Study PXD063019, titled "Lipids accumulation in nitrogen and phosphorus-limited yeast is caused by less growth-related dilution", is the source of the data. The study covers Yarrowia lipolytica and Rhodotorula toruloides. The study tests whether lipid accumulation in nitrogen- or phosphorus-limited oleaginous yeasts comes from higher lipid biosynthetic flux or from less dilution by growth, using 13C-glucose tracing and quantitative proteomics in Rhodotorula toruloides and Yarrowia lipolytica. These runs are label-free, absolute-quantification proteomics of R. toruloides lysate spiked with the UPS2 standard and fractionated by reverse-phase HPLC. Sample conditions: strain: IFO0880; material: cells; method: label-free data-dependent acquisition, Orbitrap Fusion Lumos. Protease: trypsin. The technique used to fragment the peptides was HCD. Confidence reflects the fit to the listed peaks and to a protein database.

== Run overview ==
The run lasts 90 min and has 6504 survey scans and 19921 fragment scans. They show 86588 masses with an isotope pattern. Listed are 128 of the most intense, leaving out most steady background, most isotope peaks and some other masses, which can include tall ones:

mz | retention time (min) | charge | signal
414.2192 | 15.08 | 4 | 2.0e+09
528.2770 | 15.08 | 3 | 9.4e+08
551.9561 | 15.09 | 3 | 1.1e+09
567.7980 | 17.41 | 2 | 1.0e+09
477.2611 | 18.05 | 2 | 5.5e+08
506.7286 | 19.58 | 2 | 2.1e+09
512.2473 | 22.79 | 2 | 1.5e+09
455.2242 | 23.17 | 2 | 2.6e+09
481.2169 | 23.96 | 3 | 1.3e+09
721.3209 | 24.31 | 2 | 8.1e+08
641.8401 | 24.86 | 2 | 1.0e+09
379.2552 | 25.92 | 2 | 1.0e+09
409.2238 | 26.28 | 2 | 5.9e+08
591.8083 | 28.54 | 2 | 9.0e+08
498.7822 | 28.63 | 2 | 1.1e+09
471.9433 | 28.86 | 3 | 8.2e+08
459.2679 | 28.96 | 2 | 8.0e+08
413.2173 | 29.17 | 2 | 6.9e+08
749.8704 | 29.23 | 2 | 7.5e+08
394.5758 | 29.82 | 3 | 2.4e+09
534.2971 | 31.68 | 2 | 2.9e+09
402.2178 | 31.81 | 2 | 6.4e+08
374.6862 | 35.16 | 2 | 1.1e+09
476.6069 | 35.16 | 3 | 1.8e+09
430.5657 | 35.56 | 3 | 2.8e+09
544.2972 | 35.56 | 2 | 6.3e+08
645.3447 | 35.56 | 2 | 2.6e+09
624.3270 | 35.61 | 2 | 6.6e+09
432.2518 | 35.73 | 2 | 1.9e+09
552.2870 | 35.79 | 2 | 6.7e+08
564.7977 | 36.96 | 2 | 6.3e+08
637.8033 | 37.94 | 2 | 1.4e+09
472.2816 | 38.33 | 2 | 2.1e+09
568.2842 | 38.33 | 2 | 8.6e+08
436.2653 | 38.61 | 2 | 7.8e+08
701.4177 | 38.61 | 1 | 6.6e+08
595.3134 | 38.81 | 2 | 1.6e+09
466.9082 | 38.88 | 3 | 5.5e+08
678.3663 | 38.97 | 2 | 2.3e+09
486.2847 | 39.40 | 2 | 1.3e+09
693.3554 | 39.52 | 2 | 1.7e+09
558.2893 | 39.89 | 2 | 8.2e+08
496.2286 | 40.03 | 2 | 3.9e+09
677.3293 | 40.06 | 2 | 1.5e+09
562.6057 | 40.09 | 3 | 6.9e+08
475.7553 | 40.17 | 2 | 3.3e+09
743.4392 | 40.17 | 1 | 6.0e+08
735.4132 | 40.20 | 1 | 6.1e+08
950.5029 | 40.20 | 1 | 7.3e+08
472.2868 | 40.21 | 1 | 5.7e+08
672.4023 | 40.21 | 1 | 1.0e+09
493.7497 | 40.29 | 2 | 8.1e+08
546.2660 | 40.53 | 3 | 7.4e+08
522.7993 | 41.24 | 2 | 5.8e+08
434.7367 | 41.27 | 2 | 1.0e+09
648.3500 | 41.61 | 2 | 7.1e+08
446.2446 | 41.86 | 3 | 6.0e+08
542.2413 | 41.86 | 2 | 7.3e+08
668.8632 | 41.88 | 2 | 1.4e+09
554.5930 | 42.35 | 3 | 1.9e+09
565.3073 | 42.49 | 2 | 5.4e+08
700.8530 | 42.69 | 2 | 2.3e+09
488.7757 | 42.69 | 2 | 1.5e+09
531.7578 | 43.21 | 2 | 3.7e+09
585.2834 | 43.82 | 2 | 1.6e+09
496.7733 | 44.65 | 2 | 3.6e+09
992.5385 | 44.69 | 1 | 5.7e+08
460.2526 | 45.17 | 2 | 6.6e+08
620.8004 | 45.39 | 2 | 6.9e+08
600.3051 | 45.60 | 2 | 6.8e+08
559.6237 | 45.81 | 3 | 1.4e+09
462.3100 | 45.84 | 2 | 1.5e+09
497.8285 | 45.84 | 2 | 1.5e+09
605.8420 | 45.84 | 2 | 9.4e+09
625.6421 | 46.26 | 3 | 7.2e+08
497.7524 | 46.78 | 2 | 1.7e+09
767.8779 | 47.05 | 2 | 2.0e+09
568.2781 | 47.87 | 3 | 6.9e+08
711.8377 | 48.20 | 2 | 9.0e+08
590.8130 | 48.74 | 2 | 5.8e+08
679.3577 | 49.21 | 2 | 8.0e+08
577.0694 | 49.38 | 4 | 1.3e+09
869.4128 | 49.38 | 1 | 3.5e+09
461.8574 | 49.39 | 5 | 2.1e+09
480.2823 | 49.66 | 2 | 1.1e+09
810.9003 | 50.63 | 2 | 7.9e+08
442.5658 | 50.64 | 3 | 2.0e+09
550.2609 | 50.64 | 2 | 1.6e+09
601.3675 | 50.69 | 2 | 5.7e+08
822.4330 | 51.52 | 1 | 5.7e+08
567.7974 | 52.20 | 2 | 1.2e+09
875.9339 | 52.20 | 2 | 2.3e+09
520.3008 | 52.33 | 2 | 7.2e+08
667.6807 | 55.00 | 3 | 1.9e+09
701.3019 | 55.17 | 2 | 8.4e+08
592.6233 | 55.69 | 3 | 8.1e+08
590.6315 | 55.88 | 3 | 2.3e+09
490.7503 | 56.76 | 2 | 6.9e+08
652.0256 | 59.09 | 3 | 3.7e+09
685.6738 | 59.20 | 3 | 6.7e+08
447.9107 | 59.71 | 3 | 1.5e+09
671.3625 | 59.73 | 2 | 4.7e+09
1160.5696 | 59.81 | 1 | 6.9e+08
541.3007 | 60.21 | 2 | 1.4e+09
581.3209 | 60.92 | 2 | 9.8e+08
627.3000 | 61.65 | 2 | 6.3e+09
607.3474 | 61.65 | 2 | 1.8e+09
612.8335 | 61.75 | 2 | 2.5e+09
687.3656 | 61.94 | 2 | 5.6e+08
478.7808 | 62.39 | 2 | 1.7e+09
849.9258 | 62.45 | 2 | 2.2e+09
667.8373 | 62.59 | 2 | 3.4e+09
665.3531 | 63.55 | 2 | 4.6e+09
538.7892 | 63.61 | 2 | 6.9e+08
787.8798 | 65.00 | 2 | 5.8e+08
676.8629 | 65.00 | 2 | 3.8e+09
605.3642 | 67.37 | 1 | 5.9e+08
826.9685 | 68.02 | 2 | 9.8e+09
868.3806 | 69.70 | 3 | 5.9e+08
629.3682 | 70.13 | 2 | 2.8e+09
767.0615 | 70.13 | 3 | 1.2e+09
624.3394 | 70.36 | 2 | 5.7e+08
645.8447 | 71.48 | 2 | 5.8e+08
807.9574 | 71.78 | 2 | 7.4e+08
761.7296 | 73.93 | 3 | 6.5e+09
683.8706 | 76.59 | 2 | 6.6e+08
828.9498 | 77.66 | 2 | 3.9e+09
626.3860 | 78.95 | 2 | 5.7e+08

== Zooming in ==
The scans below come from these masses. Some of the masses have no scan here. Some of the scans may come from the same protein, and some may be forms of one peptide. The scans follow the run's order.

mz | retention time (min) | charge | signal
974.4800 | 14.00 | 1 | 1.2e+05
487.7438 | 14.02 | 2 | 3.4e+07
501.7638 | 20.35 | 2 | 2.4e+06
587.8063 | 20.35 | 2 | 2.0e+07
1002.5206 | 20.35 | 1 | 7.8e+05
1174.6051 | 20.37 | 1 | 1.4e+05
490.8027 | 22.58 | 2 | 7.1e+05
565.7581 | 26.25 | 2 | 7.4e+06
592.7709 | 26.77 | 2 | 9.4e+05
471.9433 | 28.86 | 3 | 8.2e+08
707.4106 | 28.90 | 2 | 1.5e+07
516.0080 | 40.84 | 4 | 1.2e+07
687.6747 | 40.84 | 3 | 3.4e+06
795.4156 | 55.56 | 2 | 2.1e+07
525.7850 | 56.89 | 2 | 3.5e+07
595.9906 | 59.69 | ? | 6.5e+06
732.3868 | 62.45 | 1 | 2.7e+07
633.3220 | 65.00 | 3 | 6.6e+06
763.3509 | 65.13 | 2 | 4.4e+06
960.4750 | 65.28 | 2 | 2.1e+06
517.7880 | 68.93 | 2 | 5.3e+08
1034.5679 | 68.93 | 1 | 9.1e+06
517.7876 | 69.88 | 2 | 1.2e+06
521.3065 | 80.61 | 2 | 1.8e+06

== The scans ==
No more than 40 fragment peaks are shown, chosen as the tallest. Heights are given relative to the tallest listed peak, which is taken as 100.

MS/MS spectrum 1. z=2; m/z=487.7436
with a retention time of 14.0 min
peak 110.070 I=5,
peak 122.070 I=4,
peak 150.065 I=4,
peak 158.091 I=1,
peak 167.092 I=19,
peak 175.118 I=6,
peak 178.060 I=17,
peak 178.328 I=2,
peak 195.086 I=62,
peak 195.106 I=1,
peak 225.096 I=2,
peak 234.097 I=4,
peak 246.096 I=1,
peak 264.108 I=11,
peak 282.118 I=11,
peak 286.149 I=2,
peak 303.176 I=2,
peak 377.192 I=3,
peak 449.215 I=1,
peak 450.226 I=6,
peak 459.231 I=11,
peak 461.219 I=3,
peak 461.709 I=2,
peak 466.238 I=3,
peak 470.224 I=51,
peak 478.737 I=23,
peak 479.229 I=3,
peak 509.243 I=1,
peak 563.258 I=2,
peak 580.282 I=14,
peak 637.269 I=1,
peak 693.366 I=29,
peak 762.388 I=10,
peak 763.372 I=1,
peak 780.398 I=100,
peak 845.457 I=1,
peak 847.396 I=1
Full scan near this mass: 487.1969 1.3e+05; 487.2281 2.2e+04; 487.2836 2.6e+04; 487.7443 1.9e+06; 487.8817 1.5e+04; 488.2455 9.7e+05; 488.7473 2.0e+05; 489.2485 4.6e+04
Peak labels:
mz,ion
110.070,imm(H)
158.091,y1-NH3
167.092,a2
175.118,y1
195.086,b2
225.096,HS internal
264.108,b3-H2O
282.118,b3
286.149,y2-NH3
303.176,y2
377.192,b4-H2O
449.215,y3-NH3
450.226,y7-H2O^2
459.231,y7^2
466.238,y3
478.737,p-H2O^2
479.229,p-NH3^2
509.243,b5
563.258,y4-NH3
580.282,y4
693.366,y5
762.388,y6-H2O
763.372,y6-NH3
780.398,y6
Likeliest peptide: GHSINYQR, 99%
From: Aconitate hydratase, mitochondrial (RHTO0S_03e11430g, A0A061AM03)

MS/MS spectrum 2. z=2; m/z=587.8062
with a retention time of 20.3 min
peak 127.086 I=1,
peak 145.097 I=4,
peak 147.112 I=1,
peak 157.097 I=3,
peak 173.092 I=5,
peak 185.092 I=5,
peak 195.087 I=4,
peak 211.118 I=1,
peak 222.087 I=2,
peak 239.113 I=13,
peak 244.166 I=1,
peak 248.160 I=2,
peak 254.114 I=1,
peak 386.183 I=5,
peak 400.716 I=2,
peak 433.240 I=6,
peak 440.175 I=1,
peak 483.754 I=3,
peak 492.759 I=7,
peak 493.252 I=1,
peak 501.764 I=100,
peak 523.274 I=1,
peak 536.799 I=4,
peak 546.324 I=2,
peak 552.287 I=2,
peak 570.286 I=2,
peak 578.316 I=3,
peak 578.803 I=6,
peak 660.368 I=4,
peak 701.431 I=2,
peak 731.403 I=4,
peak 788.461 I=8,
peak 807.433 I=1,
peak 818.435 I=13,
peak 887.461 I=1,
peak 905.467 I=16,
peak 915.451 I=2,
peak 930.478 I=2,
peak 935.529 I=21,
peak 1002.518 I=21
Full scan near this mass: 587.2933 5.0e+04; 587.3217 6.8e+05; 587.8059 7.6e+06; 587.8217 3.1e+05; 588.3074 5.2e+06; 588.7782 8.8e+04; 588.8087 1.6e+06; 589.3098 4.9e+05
Peak labels:
mz,ion
145.097,a2
147.112,y1
157.097,PS-CO internal
173.092,b2
185.092,PS internal
248.160,y2
400.716,y8-H2O^2
433.240,y4
492.759,y10-H2O^2
493.252,y10-NH3^2
501.764,y10^2
546.324,y5
552.287,y11^2
570.286,PSSANI internal
578.803,p-H2O^2
660.368,y6
731.403,y7
818.435,y8
887.461,y9-H2O
905.467,y9
1002.518,y10
Likeliest peptide: ATPSSANIGQTK, 99%
From: Aconitate hydratase, mitochondrial (RHTO0S_03e11430g, A0A061AM03)

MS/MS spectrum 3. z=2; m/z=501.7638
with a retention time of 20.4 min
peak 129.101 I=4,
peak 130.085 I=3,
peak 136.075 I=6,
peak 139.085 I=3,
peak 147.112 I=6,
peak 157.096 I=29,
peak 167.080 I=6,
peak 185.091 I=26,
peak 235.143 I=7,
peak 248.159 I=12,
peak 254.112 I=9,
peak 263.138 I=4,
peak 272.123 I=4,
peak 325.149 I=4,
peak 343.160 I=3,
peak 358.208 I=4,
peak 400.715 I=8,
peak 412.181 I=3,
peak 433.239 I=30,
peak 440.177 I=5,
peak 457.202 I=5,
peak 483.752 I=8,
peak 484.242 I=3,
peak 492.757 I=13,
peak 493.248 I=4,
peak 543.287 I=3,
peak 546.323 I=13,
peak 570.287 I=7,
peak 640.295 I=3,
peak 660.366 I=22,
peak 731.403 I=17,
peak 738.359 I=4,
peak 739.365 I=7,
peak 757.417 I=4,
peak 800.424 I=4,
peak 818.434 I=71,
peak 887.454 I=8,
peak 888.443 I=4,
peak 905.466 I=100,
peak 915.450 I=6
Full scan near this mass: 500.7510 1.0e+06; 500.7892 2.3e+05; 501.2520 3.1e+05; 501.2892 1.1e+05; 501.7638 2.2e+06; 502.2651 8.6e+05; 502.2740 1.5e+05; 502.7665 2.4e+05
Compared with scan 2, the neutral mass is about 172.08 Da lighter. The two peak together, so the shorter may have broken off the longer in the ion source. Recurring here: scan 2's y1, y2, y4, y5, y6, y7, y8 and y9.
Peak labels:
mz,ion
129.101,y1-H2O
130.085,y1-NH3
147.112,y1
157.096,a2
167.080,b2-H2O
185.091,b2
248.159,y2
254.112,b3-H2O
272.123,b3
325.149,b4-H2O
343.160,b4
358.208,y3-H2O
400.715,y8-H2O^2
433.239,y4
440.177,b5-NH3
457.202,b5
492.757,p-H2O^2
493.248,p-NH3^2
546.323,y5
570.287,b6
660.366,y6
731.403,y7
800.424,y8-H2O
818.434,y8
887.454,y9-H2O
888.443,y9-NH3
905.466,y9
Likeliest peptide: PSSANIGQTK, 99%
From: Aconitate hydratase, mitochondrial (RHTO0S_03e11430g, A0A061AM03)

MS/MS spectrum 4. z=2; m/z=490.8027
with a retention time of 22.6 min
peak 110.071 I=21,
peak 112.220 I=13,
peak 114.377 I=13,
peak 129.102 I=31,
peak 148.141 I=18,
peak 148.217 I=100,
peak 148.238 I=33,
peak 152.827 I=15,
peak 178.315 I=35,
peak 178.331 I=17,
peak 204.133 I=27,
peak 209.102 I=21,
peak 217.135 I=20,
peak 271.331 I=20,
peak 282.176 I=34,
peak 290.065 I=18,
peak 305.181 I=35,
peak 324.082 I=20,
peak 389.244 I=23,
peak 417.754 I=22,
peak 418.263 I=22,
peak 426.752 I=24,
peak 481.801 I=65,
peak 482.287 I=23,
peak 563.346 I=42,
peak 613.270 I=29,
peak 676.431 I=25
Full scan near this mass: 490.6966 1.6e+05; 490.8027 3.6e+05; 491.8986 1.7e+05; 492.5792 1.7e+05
Peak labels:
mz,ion
110.071,imm(H)
129.102,y1-H2O
204.133,y2
282.176,b5^2
305.181,y3
389.244,b7^2
417.754,b8^2
418.263,y4
481.801,p-H2O^2
482.287,p-NH3^2
563.346,b5
676.431,b6
Likeliest peptide: RIGVHLTGK, 95%
From: Aconitate hydratase, mitochondrial (RHTO0S_03e11430g, A0A061AM03)

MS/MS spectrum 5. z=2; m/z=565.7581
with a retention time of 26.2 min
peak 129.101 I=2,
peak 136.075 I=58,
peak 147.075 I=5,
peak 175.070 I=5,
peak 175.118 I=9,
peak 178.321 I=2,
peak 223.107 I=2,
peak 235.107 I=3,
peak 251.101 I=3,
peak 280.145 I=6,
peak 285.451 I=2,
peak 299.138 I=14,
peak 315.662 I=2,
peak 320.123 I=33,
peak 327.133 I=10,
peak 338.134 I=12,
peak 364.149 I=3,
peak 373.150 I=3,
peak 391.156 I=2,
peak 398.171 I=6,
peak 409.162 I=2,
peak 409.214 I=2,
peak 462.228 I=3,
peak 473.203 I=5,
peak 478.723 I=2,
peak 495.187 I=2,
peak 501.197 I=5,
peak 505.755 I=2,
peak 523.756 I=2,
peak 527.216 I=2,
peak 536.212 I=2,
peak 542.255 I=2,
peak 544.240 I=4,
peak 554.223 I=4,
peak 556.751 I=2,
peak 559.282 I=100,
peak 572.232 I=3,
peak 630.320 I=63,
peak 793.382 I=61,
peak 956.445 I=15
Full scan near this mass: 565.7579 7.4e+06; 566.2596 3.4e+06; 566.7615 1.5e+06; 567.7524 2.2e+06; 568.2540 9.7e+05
Peak labels:
mz,ion
136.075,imm(Y)
147.075,a2
175.070,b2
175.118,y1
223.107,SY-CO internal
235.107,YA internal
251.101,SY internal
280.145,y5^2
299.138,YY-CO internal
315.662,y6^2
320.123,b3-H2O
327.133,YY internal
338.134,b3
398.171,YYA internal
462.228,y4
473.203,a4
478.723,y8^2
501.197,b4
542.255,y5-NH3
544.240,a5
554.223,b5-H2O
556.751,p-H2O^2
559.282,y5
572.232,b5
630.320,y6
793.382,y7
956.445,y8
Likeliest peptide: SSYYAPATDR, 99%
From: GAR domain-containing protein (AAT19DRAFT_11241, A0A2S9ZXL4)

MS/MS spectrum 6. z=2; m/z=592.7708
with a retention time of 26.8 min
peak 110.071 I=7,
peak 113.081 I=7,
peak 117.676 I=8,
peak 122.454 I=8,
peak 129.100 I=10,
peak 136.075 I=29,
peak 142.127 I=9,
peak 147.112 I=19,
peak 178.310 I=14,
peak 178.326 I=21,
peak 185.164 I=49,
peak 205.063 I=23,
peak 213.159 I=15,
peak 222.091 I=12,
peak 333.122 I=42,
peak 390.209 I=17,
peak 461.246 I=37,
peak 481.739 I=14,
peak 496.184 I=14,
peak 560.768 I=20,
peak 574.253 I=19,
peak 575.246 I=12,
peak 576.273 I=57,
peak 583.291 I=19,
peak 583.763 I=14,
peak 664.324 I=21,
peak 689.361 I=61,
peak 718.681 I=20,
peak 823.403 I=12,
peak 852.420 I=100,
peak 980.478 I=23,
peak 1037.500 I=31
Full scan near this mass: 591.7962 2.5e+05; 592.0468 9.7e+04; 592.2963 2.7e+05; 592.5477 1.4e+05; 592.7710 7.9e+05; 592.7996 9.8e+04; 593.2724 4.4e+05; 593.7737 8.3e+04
Peak labels:
mz,ion
136.075,imm(Y)
205.063,b2
333.122,b3
390.209,y3
461.246,y4
481.739,y8-H2O^2
496.184,b4
560.768,p-CH4SO^2
576.273,y5
583.763,p-H2O^2
689.361,y6
852.420,y7
980.478,y8
1037.500,y9
Likeliest peptide: M(+15.99)GQYLDATNR, 99%
From: Aconitate hydratase, mitochondrial (RHTO0S_03e11430g, A0A061AM03)

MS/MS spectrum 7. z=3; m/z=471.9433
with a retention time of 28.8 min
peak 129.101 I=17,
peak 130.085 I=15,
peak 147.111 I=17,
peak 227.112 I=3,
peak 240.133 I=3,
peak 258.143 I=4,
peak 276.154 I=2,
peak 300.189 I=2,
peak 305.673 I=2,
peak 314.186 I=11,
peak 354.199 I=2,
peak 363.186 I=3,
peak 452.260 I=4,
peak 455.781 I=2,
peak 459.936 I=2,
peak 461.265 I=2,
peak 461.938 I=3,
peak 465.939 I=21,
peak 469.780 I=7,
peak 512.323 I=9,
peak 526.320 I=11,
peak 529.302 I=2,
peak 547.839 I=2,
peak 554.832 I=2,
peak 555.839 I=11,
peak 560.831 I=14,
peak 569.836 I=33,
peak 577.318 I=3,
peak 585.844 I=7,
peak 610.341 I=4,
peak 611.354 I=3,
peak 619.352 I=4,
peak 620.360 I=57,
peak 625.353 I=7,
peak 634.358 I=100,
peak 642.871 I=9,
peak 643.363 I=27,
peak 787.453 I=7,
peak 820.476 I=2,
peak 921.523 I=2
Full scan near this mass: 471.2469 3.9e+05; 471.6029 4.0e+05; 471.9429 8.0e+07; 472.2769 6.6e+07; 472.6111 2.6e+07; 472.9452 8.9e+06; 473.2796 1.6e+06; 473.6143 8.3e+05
Peak labels:
mz,ion
129.101,y1-H2O
130.085,y1-NH3
147.111,y1
227.112,b2-NH3
258.143,y2-H2O
276.154,y2
305.673,b5-NH3^2
314.186,b5^2
354.199,b6-NH3^2
363.186,y3
461.265,b8-NH3^2
465.939,p-H2O^3
469.780,b8^2
526.320,b9^2
529.302,y9^2
560.831,b10-H2O^2
569.836,b10^2
577.318,y5
585.844,y10^2
610.341,b5-NH3
625.353,b11-H2O^2
634.358,b11^2
787.453,y7
820.476,b7-NH3
921.523,b8-NH3
Likeliest peptide: SRLNRPLTLSEK, 99%
From: Aconitate hydratase, mitochondrial (RHTO0S_03e11430g, A0A061AM03)

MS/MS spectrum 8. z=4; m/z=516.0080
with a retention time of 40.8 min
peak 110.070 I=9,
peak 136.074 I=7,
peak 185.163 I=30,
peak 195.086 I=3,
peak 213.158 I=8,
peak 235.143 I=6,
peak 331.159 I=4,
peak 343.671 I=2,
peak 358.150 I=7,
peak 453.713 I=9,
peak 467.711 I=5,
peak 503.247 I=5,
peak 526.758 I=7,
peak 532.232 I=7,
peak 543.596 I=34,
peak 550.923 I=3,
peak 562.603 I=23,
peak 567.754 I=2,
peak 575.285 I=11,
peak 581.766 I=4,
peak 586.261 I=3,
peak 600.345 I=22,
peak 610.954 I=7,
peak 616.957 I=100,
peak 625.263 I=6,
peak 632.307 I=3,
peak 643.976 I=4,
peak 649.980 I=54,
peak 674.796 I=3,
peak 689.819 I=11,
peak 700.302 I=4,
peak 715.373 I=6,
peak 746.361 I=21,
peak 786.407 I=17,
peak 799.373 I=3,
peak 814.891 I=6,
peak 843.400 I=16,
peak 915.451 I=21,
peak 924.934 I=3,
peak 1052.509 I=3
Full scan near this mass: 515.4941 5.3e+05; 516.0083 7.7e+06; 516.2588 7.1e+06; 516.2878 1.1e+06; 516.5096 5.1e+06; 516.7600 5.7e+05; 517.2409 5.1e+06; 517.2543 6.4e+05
Peak labels:
mz,ion
110.070,imm(H)
136.074,imm(Y)
185.163,a2
195.086,GH internal
213.158,b2
331.159,y4
358.150,YGH internal
526.758,y10^2
543.596,y15^3
562.603,y16^3
575.285,y11^2
600.345,y6
616.957,y17^3
632.307,y12^2
649.980,y18^3
689.819,y13^2
715.373,y7
746.361,y14^2
786.407,y8
814.891,y15^2
843.400,y16^2
915.451,y9
924.934,y17^2
1052.509,y10
Likeliest peptide: IVYGHLDNPHEADIRPGAS, 99%
From: Aconitate hydratase, mitochondrial (RHTO0S_03e11430g, A0A061AM03)

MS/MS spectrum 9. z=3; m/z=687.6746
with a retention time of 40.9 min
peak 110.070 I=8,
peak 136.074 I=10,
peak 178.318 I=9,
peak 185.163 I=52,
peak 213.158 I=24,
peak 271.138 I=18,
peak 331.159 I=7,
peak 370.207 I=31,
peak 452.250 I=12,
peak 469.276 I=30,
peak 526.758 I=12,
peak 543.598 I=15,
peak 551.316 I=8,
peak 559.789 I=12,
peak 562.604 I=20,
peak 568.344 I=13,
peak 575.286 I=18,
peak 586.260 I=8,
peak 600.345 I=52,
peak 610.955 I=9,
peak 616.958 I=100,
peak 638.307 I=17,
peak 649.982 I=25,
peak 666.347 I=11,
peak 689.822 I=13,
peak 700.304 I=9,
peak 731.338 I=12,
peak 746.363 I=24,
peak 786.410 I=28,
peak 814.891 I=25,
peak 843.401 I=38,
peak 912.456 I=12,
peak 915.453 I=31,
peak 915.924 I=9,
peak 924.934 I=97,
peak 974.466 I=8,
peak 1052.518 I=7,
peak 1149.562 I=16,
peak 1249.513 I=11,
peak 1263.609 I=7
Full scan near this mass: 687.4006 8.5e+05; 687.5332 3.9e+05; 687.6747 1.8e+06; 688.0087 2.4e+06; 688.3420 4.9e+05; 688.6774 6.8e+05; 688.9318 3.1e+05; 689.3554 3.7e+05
Same neutral mass as scan 8, at another charge and at about the same time. The peaks in common include that scan's y13^2, y14^2, y15^2, y16^2, y16^3, y17^2, y17^3 and y18^3.
Peak labels:
mz,ion
110.070,imm(H)
136.074,imm(Y)
185.163,a2
213.158,b2
331.159,y4
526.758,y10^2
562.604,y16^3
575.286,y11^2
600.345,y6
616.958,y17^3
638.307,b11^2
649.982,y18^3
689.822,y13^2
731.338,b13^2
746.363,y14^2
786.410,y8
814.891,y15^2
843.401,y16^2
912.456,b8
915.453,y9
915.924,y17-H2O^2
924.934,y17^2
974.466,y18^2
1052.518,y10
1149.562,y11
1263.609,y12
Likeliest peptide: IVYGHLDNPHEADIRPGAS, 99%
From: Aconitate hydratase, mitochondrial (RHTO0S_03e11430g, A0A061AM03)

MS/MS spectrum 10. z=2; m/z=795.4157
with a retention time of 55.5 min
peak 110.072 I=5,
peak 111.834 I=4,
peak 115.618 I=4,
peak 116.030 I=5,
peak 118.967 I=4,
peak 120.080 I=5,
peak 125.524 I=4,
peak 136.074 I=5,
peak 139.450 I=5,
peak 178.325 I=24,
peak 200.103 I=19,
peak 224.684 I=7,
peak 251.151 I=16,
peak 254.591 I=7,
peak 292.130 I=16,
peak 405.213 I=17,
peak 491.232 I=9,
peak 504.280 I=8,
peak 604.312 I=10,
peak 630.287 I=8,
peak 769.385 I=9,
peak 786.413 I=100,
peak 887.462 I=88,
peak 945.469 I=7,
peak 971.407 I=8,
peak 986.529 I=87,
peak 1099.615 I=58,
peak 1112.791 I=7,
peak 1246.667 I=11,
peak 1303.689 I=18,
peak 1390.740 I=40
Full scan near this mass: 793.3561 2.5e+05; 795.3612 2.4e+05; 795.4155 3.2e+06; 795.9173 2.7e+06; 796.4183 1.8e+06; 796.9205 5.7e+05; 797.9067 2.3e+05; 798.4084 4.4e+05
Peak labels:
mz,ion
120.080,imm(F)
200.103,b2
292.130,SGF internal
405.213,SGFI internal
491.232,b5
604.312,b6
769.385,y7-NH3
786.413,y7
887.462,y8
986.529,y9
1099.615,y10
1246.667,y11
1303.689,y12
1390.740,y13
Likeliest peptide: AQSGFIVTPGSEQIR, 99%
From: Aconitate hydratase, mitochondrial (RHTO0S_03e11430g, A0A061AM03)

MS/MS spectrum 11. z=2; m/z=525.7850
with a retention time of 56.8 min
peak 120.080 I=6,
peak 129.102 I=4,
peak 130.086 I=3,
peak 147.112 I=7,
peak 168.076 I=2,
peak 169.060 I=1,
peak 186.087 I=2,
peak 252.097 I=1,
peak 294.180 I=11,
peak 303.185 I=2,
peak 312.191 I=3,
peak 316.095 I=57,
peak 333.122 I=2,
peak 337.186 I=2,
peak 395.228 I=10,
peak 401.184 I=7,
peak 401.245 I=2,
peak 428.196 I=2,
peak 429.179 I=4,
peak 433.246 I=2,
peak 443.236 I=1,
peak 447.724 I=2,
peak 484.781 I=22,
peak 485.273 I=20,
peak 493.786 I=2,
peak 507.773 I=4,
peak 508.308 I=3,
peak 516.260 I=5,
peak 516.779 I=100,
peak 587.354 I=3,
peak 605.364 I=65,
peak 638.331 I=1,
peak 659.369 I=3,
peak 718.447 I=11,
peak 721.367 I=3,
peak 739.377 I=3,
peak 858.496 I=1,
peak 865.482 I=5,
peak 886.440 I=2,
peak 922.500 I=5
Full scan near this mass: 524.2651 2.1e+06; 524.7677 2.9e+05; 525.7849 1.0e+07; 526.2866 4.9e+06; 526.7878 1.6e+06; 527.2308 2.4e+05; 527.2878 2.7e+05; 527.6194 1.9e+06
Peak labels:
mz,ion
120.080,imm(F)
129.102,y1-H2O
130.086,y1-NH3
147.112,y1
168.076,b2-H2O
169.060,b2-NH3
186.087,b2
294.180,y2
303.185,y5^2
312.191,PLT internal
316.095,b3-NH3
333.122,b3
395.228,y3
401.245,y7-CH4SO^2
428.196,b4-H2O
429.179,b4-NH3
433.246,y7^2
493.786,p-CH4SO^2
508.308,y4
516.779,p-H2O^2
587.354,y5-H2O
605.364,y5
638.331,b6-H2O
718.447,y6
739.377,b7-H2O
865.482,y7
886.440,b8-H2O
922.500,y8
Likeliest peptide: QGM(+15.99)LPLTFK, 99%
From: Aconitate hydratase, mitochondrial (RHTO0S_03e11430g, A0A061AM03)

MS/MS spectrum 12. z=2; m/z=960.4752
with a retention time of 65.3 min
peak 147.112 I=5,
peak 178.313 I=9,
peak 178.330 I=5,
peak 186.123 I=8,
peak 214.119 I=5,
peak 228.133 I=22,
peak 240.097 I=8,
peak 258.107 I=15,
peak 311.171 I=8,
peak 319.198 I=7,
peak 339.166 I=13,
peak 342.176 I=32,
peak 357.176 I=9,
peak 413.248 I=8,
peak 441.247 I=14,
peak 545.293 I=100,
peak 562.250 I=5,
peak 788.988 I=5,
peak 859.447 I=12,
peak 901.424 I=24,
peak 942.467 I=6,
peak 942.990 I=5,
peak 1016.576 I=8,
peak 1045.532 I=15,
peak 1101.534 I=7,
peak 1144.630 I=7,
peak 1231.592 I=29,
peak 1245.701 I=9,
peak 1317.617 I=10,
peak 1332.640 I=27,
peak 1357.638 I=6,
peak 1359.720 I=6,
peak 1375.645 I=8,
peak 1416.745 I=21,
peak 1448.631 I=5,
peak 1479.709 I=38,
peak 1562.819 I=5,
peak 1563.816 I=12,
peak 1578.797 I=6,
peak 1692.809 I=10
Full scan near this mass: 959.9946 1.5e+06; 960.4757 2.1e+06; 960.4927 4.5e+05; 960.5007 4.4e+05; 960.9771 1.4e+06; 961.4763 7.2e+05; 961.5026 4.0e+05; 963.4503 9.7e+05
Peak labels:
mz,ion
147.112,y1
186.123,NV-CO internal
214.119,NV internal
228.133,b2
319.198,y3
342.176,b3
413.248,a4
441.247,b4
545.293,y5
859.447,y8
1045.532,y9
1231.592,y11
1332.640,y12
1357.638,b12-H2O
1375.645,b12
1479.709,y13
1578.797,y14
1692.809,y15
Likeliest peptide: VQNVFTGEWNTVPETAK, 99%
From: Aconitate hydratase, mitochondrial (RHTO0S_03e11430g, A0A061AM03)

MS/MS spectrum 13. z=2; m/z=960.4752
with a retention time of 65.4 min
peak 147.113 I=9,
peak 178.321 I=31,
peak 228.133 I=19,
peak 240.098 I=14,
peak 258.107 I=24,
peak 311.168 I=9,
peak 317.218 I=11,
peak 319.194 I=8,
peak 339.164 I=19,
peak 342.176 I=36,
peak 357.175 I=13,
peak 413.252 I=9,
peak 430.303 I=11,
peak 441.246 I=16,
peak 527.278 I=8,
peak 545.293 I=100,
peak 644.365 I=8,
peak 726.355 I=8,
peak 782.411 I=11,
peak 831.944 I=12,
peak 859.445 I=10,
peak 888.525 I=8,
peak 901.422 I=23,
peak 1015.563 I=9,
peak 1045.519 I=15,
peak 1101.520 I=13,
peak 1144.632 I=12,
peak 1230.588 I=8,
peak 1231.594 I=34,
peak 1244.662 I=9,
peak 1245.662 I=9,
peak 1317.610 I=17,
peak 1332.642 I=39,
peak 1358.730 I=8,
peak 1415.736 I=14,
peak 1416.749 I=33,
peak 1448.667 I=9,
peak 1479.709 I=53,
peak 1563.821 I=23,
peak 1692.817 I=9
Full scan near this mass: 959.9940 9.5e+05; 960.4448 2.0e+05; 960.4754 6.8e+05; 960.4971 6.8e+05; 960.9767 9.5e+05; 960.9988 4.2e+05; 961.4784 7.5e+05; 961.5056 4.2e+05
Same precursor as scan 12 and at about the same time. The peaks in common include that scan's y3, y5, y8, y9, y11, y12, y13 and y15.
Peak labels:
mz,ion
147.113,y1
228.133,b2
319.194,y3
342.176,b3
413.252,a4
441.246,b4
527.278,y5-H2O
545.293,y5
644.365,y6
859.445,y8
1045.519,y9
1231.594,y11
1332.642,y12
1479.709,y13
1692.817,y15
Likeliest peptide: VQNVFTGEWNTVPETAK, 99%
From: Aconitate hydratase, mitochondrial (RHTO0S_03e11430g, A0A061AM03)

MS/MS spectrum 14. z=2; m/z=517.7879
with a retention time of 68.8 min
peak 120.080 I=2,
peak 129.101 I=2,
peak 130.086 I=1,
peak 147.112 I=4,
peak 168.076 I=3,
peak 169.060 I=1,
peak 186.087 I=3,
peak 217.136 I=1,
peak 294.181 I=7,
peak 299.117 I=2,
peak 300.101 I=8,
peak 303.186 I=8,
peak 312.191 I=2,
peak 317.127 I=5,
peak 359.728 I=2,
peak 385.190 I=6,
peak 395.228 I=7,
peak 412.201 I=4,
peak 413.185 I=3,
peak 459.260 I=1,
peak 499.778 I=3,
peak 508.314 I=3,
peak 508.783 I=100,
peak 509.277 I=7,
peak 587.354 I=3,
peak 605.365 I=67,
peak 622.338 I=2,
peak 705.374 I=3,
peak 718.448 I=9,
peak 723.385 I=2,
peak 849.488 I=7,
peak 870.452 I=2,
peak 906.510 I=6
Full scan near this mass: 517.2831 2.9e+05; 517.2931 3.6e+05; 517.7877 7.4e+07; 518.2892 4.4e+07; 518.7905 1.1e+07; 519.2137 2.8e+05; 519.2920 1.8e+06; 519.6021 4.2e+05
Compared with scan 11, the neutral mass is about 15.99 Da lighter. Shared peaks include that scan's b2, y1, y2, y3, y4, y5, y5^2 and y6. Shifted by that mass: scan 11's b3 to 317.127, y7 to 849.488, y8 to 906.510.
Peak labels:
mz,ion
120.080,imm(F)
129.101,y1-H2O
130.086,y1-NH3
147.112,y1
168.076,b2-H2O
169.060,b2-NH3
186.087,b2
294.181,y2
299.117,b3-H2O
300.101,b3-NH3
303.186,y5^2
312.191,PLT internal
317.127,b3
359.728,y6^2
395.228,y3
412.201,b4-H2O
413.185,b4-NH3
459.260,PLTF internal
508.314,y4
508.783,p-H2O^2
509.277,p-NH3^2
587.354,y5-H2O
605.365,y5
622.338,b6-H2O
718.448,y6
723.385,b7-H2O
849.488,y7
870.452,b8-H2O
906.510,y8
Likeliest peptide: QGMLPLTFK, 99%
From: Aconitate hydratase, mitochondrial (RHTO0S_03e11430g, A0A061AM03)

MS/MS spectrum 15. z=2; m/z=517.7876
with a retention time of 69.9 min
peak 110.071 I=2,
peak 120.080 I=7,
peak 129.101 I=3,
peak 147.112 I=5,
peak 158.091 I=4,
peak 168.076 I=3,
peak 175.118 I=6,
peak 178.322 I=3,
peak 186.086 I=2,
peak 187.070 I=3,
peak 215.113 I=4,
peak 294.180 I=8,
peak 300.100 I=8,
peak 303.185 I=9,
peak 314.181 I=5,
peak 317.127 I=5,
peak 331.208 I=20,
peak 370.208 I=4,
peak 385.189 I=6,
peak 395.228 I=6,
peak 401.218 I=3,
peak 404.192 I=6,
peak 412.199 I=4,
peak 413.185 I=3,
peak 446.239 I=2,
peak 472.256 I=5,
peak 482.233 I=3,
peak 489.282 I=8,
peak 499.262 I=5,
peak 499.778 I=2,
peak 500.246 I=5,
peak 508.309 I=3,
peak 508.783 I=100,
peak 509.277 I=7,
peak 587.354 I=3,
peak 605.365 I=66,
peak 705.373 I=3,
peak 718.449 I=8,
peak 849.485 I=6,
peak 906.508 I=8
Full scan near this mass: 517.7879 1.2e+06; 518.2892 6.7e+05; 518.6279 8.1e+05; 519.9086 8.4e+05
Same precursor as scan 14. Shared peaks include that scan's y2, y3, y4, y5, y5^2, y6, y7 and y8.
Peak labels:
mz,ion
120.080,imm(F)
129.101,y1-H2O
147.112,y1
158.091,a2
168.076,b2-H2O
186.086,b2
294.180,y2
300.100,b3-NH3
303.185,y5^2
317.127,b3
395.228,y3
412.199,b4-H2O
413.185,b4-NH3
508.309,y4
508.783,p-H2O^2
509.277,p-NH3^2
587.354,y5-H2O
605.365,y5
718.449,y6
849.485,y7
906.508,y8
Likeliest peptide: QGMLPLTFK, 99%
From: Aconitate hydratase, mitochondrial (RHTO0S_03e11430g, A0A061AM03)

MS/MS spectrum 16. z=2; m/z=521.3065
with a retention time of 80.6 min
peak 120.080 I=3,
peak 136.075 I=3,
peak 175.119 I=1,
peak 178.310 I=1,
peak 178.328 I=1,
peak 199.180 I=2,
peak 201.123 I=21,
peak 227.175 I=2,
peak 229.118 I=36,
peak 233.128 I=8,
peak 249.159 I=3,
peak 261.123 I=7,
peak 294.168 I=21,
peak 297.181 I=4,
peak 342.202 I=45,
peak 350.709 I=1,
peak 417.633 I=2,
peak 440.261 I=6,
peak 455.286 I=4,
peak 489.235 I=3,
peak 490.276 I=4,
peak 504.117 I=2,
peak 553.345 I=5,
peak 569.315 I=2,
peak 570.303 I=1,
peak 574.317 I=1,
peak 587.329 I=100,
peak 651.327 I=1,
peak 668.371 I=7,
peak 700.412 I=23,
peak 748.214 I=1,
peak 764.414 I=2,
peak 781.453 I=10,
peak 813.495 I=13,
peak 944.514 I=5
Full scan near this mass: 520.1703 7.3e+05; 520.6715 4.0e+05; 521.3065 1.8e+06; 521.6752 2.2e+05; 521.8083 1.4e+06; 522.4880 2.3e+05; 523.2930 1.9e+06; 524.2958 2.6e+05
Peak labels:
mz,ion
120.080,imm(F)
175.119,y1
199.180,LL-CO internal
201.123,a2
227.175,LL internal
229.118,b2
294.168,y5^2
342.202,b3
350.709,y6^2
455.286,b4
490.276,y4
570.303,y5-NH3
587.329,y5
700.412,y6
813.495,y7
Likeliest peptide: DLLLPPAFR, 95%
From: Proteophosphoglycan ppg4 (AAT19DRAFT_12117, A0A2T0AFB4)

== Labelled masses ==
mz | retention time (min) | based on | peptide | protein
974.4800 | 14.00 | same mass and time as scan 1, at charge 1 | GHSINYQR | Aconitate hydratase, mitochondrial (A0A061AM03)
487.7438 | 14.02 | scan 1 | GHSINYQR | Aconitate hydratase, mitochondrial (A0A061AM03)
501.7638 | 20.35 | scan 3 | PSSANIGQTK | Aconitate hydratase, mitochondrial (A0A061AM03)
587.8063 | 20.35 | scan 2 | ATPSSANIGQTK | Aconitate hydratase, mitochondrial (A0A061AM03)
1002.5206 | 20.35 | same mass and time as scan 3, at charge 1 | PSSANIGQTK | Aconitate hydratase, mitochondrial (A0A061AM03)
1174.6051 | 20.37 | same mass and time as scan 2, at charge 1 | ATPSSANIGQTK | Aconitate hydratase, mitochondrial (A0A061AM03)
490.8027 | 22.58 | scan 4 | RIGVHLTGK | Aconitate hydratase, mitochondrial (A0A061AM03)
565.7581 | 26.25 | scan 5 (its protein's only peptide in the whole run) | SSYYAPATDR | GAR domain-containing protein (A0A2S9ZXL4) (rests on one peptide)
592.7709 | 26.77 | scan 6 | M(+15.99)GQYLDATNR | Aconitate hydratase, mitochondrial (A0A061AM03)
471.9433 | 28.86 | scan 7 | SRLNRPLTLSEK | Aconitate hydratase, mitochondrial (A0A061AM03)
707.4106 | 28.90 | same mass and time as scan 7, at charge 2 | SRLNRPLTLSEK | Aconitate hydratase, mitochondrial (A0A061AM03)
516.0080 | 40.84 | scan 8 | IVYGHLDNPHEADIRPGAS | Aconitate hydratase, mitochondrial (A0A061AM03)
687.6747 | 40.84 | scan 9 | IVYGHLDNPHEADIRPGAS | Aconitate hydratase, mitochondrial (A0A061AM03)
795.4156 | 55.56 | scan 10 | AQSGFIVTPGSEQIR | Aconitate hydratase, mitochondrial (A0A061AM03)
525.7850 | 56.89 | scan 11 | QGM(+15.99)LPLTFK | Aconitate hydratase, mitochondrial (A0A061AM03)
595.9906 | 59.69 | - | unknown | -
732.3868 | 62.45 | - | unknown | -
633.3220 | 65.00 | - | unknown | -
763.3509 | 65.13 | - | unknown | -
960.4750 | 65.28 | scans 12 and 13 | VQNVFTGEWNTVPETAK | Aconitate hydratase, mitochondrial (A0A061AM03)
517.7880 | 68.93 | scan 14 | QGMLPLTFK | Aconitate hydratase, mitochondrial (A0A061AM03)
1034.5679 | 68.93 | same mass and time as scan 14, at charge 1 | QGMLPLTFK | Aconitate hydratase, mitochondrial (A0A061AM03)
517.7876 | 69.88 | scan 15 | QGMLPLTFK | Aconitate hydratase, mitochondrial (A0A061AM03)
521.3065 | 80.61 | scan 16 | DLLLPPAFR | Proteophosphoglycan ppg4 (A0A2T0AFB4)

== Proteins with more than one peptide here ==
- Scans 1, 2, 3, 4, 6, 7, 8, 9, 10, 11, 12, 13, 14 and 15: 10 peptides of Aconitate hydratase, mitochondrial (RHTO0S_03e11430g, A0A061AM03). These scans cover residues 22-33, 42-49, 59-89, 231-239, 305-314, 412-426, 634-650 and 705-713 of its 783 residues.